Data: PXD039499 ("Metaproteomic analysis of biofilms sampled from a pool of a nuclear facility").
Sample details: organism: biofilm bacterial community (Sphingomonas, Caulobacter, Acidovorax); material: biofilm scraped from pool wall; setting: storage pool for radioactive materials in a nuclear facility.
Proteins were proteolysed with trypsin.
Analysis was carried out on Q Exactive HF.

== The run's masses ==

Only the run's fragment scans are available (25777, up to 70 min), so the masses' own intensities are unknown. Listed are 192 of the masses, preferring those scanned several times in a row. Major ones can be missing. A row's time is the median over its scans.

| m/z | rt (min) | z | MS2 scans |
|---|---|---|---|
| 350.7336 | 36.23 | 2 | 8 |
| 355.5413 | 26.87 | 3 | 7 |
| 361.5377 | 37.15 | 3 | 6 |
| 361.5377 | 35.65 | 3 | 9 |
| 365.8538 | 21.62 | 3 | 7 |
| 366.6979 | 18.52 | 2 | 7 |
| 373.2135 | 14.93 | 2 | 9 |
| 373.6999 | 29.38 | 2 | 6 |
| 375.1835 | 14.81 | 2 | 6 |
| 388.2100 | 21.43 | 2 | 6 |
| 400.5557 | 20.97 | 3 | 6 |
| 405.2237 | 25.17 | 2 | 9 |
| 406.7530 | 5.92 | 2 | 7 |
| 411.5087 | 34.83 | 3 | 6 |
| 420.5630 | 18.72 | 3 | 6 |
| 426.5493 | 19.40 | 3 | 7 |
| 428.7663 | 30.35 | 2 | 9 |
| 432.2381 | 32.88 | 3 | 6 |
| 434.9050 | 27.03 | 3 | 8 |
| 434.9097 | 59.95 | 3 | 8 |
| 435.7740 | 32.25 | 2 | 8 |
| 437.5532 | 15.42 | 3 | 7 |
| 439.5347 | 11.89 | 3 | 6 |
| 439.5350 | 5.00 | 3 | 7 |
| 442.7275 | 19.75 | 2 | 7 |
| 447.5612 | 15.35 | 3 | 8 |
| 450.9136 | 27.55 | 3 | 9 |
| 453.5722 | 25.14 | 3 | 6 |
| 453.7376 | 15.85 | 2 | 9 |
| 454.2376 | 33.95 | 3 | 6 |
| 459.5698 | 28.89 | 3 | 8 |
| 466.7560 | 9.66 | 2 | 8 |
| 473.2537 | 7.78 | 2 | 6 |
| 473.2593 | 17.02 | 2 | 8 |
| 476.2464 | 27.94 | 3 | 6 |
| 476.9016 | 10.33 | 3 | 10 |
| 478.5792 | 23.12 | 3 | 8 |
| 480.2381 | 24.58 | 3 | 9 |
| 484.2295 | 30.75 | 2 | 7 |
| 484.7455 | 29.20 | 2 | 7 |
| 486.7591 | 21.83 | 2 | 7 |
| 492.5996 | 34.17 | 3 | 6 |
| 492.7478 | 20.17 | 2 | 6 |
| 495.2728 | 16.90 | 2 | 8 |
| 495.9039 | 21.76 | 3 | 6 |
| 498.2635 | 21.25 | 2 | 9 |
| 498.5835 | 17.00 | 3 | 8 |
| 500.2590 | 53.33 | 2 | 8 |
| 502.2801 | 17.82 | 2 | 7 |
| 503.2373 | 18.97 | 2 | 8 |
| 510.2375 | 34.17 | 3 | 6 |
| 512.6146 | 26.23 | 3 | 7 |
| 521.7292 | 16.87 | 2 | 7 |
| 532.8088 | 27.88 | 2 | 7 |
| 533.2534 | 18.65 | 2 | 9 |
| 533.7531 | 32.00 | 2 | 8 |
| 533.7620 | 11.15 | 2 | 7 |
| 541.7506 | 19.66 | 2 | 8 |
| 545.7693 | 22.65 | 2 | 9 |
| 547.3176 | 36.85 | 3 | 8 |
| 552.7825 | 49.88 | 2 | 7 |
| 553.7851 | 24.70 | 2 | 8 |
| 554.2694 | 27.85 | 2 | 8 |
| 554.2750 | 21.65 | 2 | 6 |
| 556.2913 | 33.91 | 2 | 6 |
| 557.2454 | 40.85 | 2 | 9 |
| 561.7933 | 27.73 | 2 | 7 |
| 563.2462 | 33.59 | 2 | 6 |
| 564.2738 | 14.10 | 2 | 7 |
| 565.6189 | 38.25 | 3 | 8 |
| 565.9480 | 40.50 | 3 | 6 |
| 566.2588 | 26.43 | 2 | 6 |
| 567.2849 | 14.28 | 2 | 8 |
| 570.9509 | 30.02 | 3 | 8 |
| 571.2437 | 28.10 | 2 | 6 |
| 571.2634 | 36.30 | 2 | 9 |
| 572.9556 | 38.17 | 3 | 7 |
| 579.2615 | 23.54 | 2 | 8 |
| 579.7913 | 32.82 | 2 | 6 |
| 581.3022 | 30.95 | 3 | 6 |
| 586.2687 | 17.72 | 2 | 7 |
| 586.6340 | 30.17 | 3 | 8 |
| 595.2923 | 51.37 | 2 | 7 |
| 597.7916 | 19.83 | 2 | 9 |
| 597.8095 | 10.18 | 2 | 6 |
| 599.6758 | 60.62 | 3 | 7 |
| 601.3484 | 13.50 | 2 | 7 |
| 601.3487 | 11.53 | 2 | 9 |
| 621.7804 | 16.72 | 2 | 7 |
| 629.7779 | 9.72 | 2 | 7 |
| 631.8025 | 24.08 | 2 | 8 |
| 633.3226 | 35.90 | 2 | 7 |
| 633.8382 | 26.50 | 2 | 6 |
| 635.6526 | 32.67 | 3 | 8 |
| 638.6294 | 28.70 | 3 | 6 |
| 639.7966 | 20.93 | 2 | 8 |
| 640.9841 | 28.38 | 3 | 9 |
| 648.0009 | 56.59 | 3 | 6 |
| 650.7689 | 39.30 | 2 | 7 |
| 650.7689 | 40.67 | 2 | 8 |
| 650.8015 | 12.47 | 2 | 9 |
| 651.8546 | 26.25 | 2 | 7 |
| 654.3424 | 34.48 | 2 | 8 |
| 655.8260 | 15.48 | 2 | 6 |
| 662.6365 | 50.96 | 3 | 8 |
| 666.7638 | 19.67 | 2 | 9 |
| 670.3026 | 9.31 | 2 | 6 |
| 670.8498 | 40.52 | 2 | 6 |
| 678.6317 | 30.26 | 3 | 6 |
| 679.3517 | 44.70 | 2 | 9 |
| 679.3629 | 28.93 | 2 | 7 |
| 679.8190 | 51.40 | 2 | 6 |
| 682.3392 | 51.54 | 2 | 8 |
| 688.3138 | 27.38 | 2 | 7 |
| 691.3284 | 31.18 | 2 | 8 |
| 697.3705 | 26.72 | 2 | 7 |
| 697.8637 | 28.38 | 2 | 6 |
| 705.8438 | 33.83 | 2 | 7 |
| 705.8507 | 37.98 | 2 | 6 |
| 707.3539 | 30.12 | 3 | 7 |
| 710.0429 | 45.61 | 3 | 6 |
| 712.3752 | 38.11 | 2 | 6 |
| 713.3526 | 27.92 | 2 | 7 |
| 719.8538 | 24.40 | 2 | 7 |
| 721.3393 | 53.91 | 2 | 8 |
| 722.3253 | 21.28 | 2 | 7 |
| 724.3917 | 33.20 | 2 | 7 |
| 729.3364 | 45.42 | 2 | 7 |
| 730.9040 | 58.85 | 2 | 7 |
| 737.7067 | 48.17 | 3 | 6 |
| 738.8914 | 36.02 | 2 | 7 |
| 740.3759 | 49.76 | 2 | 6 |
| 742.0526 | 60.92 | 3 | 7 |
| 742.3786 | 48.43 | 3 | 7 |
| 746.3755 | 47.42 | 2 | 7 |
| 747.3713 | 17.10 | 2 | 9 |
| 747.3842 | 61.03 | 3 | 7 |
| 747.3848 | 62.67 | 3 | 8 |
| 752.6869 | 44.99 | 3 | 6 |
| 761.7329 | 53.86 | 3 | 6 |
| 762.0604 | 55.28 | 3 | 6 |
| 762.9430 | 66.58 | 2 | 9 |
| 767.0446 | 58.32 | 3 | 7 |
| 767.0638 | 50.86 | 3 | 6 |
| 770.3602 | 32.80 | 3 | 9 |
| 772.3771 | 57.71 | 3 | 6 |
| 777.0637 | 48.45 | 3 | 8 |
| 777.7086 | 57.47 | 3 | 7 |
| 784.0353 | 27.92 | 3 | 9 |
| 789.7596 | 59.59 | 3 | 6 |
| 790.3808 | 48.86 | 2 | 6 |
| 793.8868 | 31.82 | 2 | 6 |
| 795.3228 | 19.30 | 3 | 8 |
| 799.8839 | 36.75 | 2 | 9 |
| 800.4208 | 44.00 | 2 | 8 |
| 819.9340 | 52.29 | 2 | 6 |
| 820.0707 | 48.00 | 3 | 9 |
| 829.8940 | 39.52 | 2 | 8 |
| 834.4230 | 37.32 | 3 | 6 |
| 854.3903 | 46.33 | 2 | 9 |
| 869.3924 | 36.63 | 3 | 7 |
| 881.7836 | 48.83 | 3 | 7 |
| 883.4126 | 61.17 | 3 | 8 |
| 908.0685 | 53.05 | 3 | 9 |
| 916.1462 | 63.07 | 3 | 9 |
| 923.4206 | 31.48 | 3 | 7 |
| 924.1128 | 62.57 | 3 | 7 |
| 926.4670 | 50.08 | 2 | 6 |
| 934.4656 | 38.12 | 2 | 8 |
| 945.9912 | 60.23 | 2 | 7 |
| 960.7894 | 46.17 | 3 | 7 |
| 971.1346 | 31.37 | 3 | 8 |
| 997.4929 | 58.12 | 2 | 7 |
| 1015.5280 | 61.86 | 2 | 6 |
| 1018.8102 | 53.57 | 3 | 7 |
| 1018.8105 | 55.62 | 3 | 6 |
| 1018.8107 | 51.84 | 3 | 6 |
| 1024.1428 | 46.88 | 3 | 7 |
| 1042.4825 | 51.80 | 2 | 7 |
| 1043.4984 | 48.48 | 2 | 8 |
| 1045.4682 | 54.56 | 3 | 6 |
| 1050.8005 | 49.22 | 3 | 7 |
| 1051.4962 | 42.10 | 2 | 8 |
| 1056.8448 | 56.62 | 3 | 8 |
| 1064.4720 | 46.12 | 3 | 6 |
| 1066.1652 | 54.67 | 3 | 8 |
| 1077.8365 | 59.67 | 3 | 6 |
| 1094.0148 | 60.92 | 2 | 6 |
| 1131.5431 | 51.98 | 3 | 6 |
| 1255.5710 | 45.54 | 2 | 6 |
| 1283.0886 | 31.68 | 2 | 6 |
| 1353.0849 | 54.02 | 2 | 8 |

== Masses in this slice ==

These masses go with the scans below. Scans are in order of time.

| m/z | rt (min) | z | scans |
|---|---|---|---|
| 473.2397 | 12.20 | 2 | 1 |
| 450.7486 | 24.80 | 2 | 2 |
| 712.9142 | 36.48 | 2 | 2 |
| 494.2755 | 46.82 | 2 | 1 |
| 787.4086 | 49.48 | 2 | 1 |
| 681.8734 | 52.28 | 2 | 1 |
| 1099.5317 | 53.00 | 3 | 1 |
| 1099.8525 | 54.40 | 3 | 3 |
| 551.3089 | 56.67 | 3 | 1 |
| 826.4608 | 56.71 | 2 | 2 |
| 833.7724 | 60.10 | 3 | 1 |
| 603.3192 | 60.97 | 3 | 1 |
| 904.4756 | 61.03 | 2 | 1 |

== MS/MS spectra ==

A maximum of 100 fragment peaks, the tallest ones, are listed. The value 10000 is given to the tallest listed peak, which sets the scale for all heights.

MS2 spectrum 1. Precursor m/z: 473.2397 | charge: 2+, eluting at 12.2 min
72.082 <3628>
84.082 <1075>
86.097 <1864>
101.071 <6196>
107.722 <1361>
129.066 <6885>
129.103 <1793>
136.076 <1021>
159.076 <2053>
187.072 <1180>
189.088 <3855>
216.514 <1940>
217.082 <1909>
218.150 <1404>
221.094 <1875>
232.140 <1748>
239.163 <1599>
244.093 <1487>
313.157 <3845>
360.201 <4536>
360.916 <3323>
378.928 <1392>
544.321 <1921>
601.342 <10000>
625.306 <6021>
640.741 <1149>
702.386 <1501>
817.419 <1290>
Ions assigned:
| m/z | ion |
|---|---|
| 86.097 | Imm-L/I |
| 101.071 | a2 |
| 129.066 | b2 |
| 159.076 | internal-TG |
| 187.072 | internal-AD |
| 189.088 | internal-DT-CO |
| 217.082 | internal-DT |
| 232.140 | y2 |
| 244.093 | b3 |
| 360.201 | y3 |
| 544.321 | y5 |
| 601.342 | y6 |
| 702.386 | y7 |
| 817.419 | y8 |
Sequence: GADTGAIQGR
Assignment confidence: very high, 99%
Not ruled out: none close

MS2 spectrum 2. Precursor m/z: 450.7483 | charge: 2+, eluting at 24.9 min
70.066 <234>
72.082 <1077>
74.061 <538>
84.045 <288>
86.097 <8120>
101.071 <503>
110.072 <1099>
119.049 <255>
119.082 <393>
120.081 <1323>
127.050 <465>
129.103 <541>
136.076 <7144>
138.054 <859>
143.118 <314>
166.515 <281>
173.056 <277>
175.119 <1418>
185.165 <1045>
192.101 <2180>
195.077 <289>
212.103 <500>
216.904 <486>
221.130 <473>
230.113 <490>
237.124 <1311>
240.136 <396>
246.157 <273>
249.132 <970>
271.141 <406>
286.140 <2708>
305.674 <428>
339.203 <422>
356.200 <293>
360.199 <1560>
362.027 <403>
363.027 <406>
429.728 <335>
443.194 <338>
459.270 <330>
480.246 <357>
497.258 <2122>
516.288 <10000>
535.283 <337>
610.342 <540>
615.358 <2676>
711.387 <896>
Ions assigned:
| m/z | ion |
|---|---|
| 72.082 | Imm-V |
| 86.097 | Imm-L/I |
| 173.056 | b2 |
| 175.119 | y1 |
| 246.157 | y2 |
| 271.141 | internal-VGN |
| 286.140 | b3 |
| 459.270 | y4 |
| 516.288 | y5 |
| 615.358 | y6 |
Sequence: GDLVGNVAR
Assignment confidence: very high, 98%
Not ruled out: none close

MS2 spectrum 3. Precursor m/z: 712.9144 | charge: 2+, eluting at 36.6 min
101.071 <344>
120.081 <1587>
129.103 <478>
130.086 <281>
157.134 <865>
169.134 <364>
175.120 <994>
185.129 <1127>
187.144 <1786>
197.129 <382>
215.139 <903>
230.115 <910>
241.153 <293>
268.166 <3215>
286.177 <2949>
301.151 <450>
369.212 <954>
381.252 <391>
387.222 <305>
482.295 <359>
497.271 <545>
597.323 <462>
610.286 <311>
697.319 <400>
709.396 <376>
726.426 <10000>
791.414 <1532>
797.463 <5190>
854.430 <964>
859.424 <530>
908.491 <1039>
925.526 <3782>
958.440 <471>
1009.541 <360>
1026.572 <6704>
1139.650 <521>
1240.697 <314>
Ions assigned:
| m/z | ion |
|---|---|
| 101.071 | Imm-Q |
| 157.134 | a2 |
| 175.120 | y1 |
| 185.129 | b2 |
| 187.144 | internal-TI-CO |
| 197.129 | internal-TI-H2O |
| 215.139 | internal-TI |
| 230.115 | internal-TQ |
| 268.166 | b3-H2O |
| 286.177 | b3 |
| 301.151 | internal-TQA |
| 381.252 | b4-H2O |
| 387.222 | internal-ATIT |
| 482.295 | b5-H2O |
| 709.396 | y7-NH3 |
| 726.426 | y7 |
| 797.463 | y8 |
| 908.491 | y9-NH3 |
| 925.526 | y9 |
| 1009.541 | y10-NH3 |
| 1026.572 | y10 |
| 1139.650 | y11 |
| 1240.697 | y12 |
Sequence: LATITQAPAAQIAR
Assignment confidence: very high, 99%
Not ruled out: none close

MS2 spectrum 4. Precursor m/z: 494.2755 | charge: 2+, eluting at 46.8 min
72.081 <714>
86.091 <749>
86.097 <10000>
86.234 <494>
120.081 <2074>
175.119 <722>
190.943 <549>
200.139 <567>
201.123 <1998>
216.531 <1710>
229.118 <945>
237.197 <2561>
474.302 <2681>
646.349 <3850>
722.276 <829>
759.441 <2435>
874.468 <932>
Ions assigned:
| m/z | ion |
|---|---|
| 72.081 | Imm-V |
| 86.097 | Imm-L/I |
| 175.119 | y1 |
| 201.123 | a2 |
| 229.118 | b2 |
| 474.302 | y4 |
| 646.349 | y6 |
| 759.441 | y7 |
| 874.468 | y8 |
Sequence: IDIGDISVR
Assignment confidence: very high, 99%
Not ruled out: none close

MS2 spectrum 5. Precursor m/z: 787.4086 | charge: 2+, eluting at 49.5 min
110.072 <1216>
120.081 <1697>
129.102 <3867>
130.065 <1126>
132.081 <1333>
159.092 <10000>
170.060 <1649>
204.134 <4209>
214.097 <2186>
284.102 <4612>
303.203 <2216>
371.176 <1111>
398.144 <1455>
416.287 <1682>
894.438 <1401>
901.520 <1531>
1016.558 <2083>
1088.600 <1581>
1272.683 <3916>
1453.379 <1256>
Ions assigned:
| m/z | ion |
|---|---|
| 129.102 | y1-H2O |
| 159.092 | Imm-W |
| 204.134 | y2 |
| 284.102 | b2-NH3 |
| 303.203 | y3 |
| 398.144 | b4-NH3 |
| 416.287 | y4 |
| 1016.558 | y10 |
| 1272.683 | y14 |
Sequence: WNGGAADAETLALVGK with an M+1 precursor
Assignment confidence: high, 90%
Not ruled out: none close

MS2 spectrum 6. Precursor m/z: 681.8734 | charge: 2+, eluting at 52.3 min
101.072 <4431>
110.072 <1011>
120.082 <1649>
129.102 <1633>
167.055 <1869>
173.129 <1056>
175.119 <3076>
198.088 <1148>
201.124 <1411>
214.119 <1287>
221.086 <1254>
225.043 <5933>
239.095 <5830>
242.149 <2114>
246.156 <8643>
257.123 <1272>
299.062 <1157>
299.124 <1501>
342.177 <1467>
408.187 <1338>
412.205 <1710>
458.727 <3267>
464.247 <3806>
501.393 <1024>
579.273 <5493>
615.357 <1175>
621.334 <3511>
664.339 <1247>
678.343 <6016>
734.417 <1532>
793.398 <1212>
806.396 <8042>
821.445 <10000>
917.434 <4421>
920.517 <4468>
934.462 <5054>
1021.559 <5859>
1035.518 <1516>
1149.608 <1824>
Ions assigned:
| m/z | ion |
|---|---|
| 101.072 | Imm-Q |
| 120.082 | Imm-F |
| 175.119 | y1 |
| 214.119 | b2 |
| 246.156 | y2 |
| 342.177 | b3 |
| 621.334 | y5 |
| 734.417 | y6 |
| 821.445 | y7 |
| 920.517 | y8 |
| 1021.559 | y9 |
| 1149.608 | y10 |
Sequence: VNQTVSLFLDAR
Assignment confidence: very high, 99%
Not ruled out: none close

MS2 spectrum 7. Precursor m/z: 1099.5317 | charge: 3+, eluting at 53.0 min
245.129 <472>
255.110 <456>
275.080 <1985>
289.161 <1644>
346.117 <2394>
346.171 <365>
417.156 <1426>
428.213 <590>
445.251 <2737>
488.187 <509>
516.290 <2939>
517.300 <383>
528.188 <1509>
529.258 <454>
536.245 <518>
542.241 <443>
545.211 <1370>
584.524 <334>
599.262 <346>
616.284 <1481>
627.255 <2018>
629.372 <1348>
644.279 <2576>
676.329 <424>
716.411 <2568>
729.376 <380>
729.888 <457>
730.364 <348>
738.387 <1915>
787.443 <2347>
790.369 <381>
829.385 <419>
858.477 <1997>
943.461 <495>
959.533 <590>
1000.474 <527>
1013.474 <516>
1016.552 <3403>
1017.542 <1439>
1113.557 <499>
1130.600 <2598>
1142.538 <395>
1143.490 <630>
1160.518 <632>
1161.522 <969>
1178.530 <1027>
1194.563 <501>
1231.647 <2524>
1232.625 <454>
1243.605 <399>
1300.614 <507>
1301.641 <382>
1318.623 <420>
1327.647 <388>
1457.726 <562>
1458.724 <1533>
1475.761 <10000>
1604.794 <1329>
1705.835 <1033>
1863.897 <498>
Ions assigned:
| m/z | ion |
|---|---|
| 245.129 | internal-PF |
| 275.080 | b2 |
| 289.161 | y2 |
| 346.117 | b3 |
| 417.156 | b4 |
| 428.213 | internal-PTTQ |
| 445.251 | y4 |
| 488.187 | b5 |
| 516.290 | y5 |
| 528.188 | b6-NH3 |
| 529.258 | internal-PTTQT |
| 545.211 | b6 |
| 616.284 | a7 |
| 627.255 | b7-NH3 |
| 629.372 | y6 |
| 644.279 | b7 |
| 676.329 | internal-PTTQTF |
| 716.411 | y7 |
| 729.376 | y15-H2O++ |
| 738.387 | y15++ |
| 787.443 | y8 |
| 858.477 | y9 |
| 959.533 | y10 |
| 1016.552 | y11 |
| 1113.557 | y22++ |
| 1130.600 | y12 |
| 1231.647 | y13 |
| 1318.623 | y26-NH3++ |
| 1457.726 | y15-H2O |
| 1458.724 | y15-NH3 |
| 1475.761 | y15 |
| 1604.794 | y16 |
| 1705.835 | y17 |
| 1863.897 | y19 |
Sequence: NC(cam)AAAGVPTTQTFNGTTEPFTNGTAASIAGVNR
Assignment confidence: high, 90%
Not ruled out: none close

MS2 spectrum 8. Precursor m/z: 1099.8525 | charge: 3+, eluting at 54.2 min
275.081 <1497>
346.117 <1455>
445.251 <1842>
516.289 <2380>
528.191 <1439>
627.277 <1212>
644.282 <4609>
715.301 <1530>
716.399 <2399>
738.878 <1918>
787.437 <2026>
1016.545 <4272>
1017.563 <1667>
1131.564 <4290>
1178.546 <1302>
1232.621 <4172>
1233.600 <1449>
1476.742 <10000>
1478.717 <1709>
Relative to scan 7, this peptide measures about 0.96 Da heavier. Shared peaks include scan 7's b2, b3, b7, y4, y5, y7, y8 and y11. Moved by the same mass, divided by the ion's charge: scan 7's y12 to 1131.564, y13 to 1232.621, y15 to 1476.742, y15++ to 738.878.
Ions assigned:
| m/z | ion |
|---|---|
| 275.081 | b2 |
| 346.117 | b3 |
| 445.251 | y4 |
| 516.289 | y5 |
| 528.191 | b6-NH3 |
| 644.282 | b7 |
| 716.399 | y7 |
| 738.878 | y15++ |
| 787.437 | y8 |
| 1016.545 | y11 |
| 1131.564 | y12 |
| 1232.621 | y13 |
| 1476.742 | y15 |
Sequence: NC(cam)AAAGVPTTQTFNGTTEPFTN(deam)GTAASIAGVNR
Assignment confidence: high, 90%
Not ruled out: none close

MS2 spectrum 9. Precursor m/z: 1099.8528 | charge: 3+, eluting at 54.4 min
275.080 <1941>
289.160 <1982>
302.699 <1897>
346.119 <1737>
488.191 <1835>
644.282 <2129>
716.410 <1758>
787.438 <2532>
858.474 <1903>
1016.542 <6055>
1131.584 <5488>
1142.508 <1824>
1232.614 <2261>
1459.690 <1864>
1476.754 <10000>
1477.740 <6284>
The same precursor as scan 8 and at about the same time. Shared peaks include scan 8's b3, b7, y7, y8, y11, y12, y13 and y15.
Ions assigned:
| m/z | ion |
|---|---|
| 275.080 | b2 |
| 289.160 | y2 |
| 346.119 | b3 |
| 488.191 | b5 |
| 644.282 | b7 |
| 716.410 | y7 |
| 787.438 | y8 |
| 858.474 | y9 |
| 1016.542 | y11 |
| 1131.584 | y12 |
| 1232.614 | y13 |
| 1459.690 | y15-NH3 |
| 1476.754 | y15 |
Sequence: NC(cam)AAAGVPTTQTFNGTTEPFTN(deam)GTAASIAGVNR
Assignment confidence: high, 90%
Not ruled out: none close

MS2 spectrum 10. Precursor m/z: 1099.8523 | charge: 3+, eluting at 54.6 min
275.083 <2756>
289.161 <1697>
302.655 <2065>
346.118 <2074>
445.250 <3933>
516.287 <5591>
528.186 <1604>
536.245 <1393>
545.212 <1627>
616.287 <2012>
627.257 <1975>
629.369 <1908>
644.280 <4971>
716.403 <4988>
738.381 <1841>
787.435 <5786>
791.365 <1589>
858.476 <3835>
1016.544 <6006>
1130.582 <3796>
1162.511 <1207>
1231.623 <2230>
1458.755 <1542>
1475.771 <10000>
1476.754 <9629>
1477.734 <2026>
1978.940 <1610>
The same precursor as scan 8 and at about the same time. A modification may sit on another residue here, which would move the fragments between the two sites. The peaks in common include that scan's b2, b3, b7, y4, y5, y7, y8 and y11.
Ions assigned:
| m/z | ion |
|---|---|
| 275.083 | b2 |
| 289.161 | y2 |
| 346.118 | b3 |
| 445.250 | y4 |
| 516.287 | y5 |
| 528.186 | b6-NH3 |
| 545.212 | b6 |
| 616.287 | a7 |
| 627.257 | b7-NH3 |
| 629.369 | y6 |
| 644.280 | b7 |
| 716.403 | y7 |
| 738.381 | y15++ |
| 787.435 | y8 |
| 858.476 | y9 |
| 1016.544 | y11 |
| 1130.582 | y12 |
| 1231.623 | y13 |
| 1978.940 | y20 |
Sequence: NC(cam)AAAGVPTTQTFN(deam)GTTEPFTNGTAASIAGVNR
Assignment confidence: high, 90%
Not ruled out: none close

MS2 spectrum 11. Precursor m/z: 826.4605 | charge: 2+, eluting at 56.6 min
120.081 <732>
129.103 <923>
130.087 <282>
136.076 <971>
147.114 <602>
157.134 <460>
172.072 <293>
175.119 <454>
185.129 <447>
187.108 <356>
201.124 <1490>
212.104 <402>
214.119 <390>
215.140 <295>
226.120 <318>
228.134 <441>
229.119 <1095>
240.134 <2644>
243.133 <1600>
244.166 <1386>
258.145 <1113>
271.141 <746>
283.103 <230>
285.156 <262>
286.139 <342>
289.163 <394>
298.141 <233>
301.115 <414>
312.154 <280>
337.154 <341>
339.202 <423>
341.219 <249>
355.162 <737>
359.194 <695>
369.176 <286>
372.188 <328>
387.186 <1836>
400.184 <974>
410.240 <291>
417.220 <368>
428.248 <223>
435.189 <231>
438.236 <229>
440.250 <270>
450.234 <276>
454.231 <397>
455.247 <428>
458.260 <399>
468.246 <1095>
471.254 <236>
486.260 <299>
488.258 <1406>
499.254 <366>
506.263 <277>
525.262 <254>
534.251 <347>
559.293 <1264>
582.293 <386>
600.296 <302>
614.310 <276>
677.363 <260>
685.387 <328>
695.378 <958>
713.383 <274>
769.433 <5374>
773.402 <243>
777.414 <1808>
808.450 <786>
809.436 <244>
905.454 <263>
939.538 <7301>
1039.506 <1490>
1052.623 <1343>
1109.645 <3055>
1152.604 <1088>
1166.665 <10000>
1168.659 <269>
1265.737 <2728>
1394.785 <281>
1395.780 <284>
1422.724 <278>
Ions assigned: -
Sequence: none found

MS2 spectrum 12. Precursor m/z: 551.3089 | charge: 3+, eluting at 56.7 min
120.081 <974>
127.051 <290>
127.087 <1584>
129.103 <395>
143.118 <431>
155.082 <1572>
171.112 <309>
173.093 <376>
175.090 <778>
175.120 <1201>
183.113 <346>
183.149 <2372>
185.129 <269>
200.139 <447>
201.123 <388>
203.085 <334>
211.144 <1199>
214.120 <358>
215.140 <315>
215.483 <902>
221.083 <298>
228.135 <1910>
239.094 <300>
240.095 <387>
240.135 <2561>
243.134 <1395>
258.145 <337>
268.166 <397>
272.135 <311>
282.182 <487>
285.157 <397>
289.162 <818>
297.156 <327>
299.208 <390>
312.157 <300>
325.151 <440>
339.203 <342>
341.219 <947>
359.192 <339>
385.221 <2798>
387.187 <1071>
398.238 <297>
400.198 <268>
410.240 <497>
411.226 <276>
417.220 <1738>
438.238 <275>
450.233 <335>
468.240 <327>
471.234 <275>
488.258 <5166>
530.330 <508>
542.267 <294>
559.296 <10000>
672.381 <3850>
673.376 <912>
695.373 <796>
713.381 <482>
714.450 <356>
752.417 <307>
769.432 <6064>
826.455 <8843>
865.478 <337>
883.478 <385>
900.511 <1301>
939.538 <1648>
Ions assigned: -
Sequence: not identified

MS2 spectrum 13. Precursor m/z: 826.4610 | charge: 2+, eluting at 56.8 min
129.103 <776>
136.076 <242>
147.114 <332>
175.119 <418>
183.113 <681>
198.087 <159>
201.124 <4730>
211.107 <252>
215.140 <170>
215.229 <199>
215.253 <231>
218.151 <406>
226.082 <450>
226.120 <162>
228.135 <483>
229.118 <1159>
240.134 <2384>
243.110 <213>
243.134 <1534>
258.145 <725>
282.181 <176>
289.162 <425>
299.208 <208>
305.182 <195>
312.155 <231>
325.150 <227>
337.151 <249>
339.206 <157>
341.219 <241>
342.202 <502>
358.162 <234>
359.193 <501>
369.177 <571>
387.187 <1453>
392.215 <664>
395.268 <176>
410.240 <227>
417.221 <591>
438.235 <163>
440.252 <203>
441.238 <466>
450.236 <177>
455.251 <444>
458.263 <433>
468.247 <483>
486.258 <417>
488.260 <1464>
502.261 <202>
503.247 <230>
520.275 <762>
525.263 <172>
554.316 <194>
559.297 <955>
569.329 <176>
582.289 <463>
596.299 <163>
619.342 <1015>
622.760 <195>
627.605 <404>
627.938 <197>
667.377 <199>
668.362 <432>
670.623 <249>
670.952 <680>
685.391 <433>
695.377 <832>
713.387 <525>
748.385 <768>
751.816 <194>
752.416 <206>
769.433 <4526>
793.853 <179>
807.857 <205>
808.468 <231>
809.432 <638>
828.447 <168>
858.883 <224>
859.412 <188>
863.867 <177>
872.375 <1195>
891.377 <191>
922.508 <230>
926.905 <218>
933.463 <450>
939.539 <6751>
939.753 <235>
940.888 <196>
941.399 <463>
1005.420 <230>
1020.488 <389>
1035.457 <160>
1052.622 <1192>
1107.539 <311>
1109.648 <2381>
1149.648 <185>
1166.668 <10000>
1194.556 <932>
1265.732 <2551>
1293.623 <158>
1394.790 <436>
Ions assigned: -
Sequence: no reliable match

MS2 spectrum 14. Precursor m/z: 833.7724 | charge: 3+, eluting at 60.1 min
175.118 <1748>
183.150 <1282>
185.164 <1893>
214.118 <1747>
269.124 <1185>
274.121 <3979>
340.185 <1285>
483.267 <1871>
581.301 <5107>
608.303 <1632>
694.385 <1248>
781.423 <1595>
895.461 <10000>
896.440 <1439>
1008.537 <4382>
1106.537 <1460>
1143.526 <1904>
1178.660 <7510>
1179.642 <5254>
Ions assigned:
| m/z | ion |
|---|---|
| 175.118 | y1 |
| 269.124 | internal-GPN |
| 274.121 | b2 |
| 340.185 | internal-PIE |
| 581.301 | y5 |
| 608.303 | internal-PEGPNI |
| 694.385 | y6 |
| 781.423 | y7 |
| 895.461 | y8 |
| 1008.537 | y9 |
| 1178.660 | y11 |
Sequence: IC(cam)PIETPEGPNIGLINSLSTFAR
Assignment confidence: high, 90%
Not ruled out: none close

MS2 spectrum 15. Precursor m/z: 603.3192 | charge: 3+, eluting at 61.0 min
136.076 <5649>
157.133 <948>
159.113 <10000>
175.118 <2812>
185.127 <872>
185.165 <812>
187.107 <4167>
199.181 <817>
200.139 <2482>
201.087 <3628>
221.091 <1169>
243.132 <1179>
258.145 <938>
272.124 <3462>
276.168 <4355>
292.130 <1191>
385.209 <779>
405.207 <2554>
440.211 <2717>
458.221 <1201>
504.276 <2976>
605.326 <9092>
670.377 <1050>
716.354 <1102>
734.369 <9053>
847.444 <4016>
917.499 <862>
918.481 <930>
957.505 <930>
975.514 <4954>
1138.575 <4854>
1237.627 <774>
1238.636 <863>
Ions assigned:
| m/z | ion |
|---|---|
| 136.076 | Imm-Y |
| 157.133 | internal-AI-CO |
| 159.113 | a2 |
| 175.118 | y1 |
| 185.127 | internal-AI |
| 187.107 | b2 |
| 201.087 | internal-AE |
| 221.091 | internal-YG |
| 243.132 | internal-LE |
| 258.145 | b3 |
| 272.124 | internal-AEA |
| 276.168 | y2 |
| 292.130 | internal-YGA |
| 385.209 | internal-AEAI |
| 405.207 | y3 |
| 440.211 | b5-H2O |
| 458.221 | b5 |
| 504.276 | y4 |
| 605.326 | y5 |
| 670.377 | b7 |
| 716.354 | y6-H2O |
| 734.369 | y6 |
| 847.444 | y7 |
| 918.481 | y8 |
| 957.505 | y9-H2O |
| 975.514 | y9 |
| 1138.575 | y10 |
| 1237.627 | y11 |
| 1238.636 | y11 13C |
Sequence: SVAEAIVYGALETVETR
Assignment confidence: very high, 99%
Not ruled out: none close

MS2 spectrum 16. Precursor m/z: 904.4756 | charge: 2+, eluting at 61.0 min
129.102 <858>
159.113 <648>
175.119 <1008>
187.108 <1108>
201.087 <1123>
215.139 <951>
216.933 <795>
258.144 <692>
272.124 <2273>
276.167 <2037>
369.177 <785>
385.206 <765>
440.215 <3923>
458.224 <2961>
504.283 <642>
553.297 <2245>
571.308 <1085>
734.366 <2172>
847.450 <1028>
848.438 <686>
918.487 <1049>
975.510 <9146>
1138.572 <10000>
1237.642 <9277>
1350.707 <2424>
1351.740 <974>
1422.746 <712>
The same neutral mass as scan 15, in a different charge state and at about the same time. The peaks in common include scan 15's y1, y2, y6, y7, y8, y9, y10 and y11.
Ions assigned:
| m/z | ion |
|---|---|
| 159.113 | a2 |
| 175.119 | y1 |
| 187.108 | b2 |
| 201.087 | internal-AE |
| 258.144 | b3 |
| 272.124 | internal-AEA |
| 276.167 | y2 |
| 369.177 | b4-H2O |
| 385.206 | internal-AEAI |
| 440.215 | b5-H2O |
| 458.224 | b5 |
| 553.297 | b6-H2O |
| 571.308 | b6 |
| 734.366 | y6 |
| 847.450 | y7 |
| 918.487 | y8 |
| 975.510 | y9 |
| 1138.572 | y10 |
| 1237.642 | y11 |
Sequence: SVAEAIVYGALETVETR
Assignment confidence: very high, 99%
Not ruled out: none close

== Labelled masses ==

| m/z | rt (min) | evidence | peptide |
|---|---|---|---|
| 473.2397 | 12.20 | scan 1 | GADTGAIQGR |
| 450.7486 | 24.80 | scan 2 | GDLVGNVAR |
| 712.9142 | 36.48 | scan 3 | LATITQAPAAQIAR |
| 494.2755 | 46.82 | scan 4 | IDIGDISVR |
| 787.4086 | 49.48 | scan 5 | WNGGAADAETLALVGK with an M+1 precursor |
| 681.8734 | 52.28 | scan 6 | VNQTVSLFLDAR |
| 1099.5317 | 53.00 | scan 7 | NC(cam)AAAGVPTTQTFNGTTEPFTNGTAASIAGVNR |
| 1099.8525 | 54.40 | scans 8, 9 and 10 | NC(cam)AAAGVPTTQTFNGTTEPFTN(deam)GTAASIAGVNR |
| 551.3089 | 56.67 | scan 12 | unknown |
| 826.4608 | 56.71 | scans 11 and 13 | unknown |
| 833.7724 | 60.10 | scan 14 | IC(cam)PIETPEGPNIGLINSLSTFAR |
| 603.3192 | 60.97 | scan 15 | SVAEAIVYGALETVETR |
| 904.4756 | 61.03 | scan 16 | SVAEAIVYGALETVETR |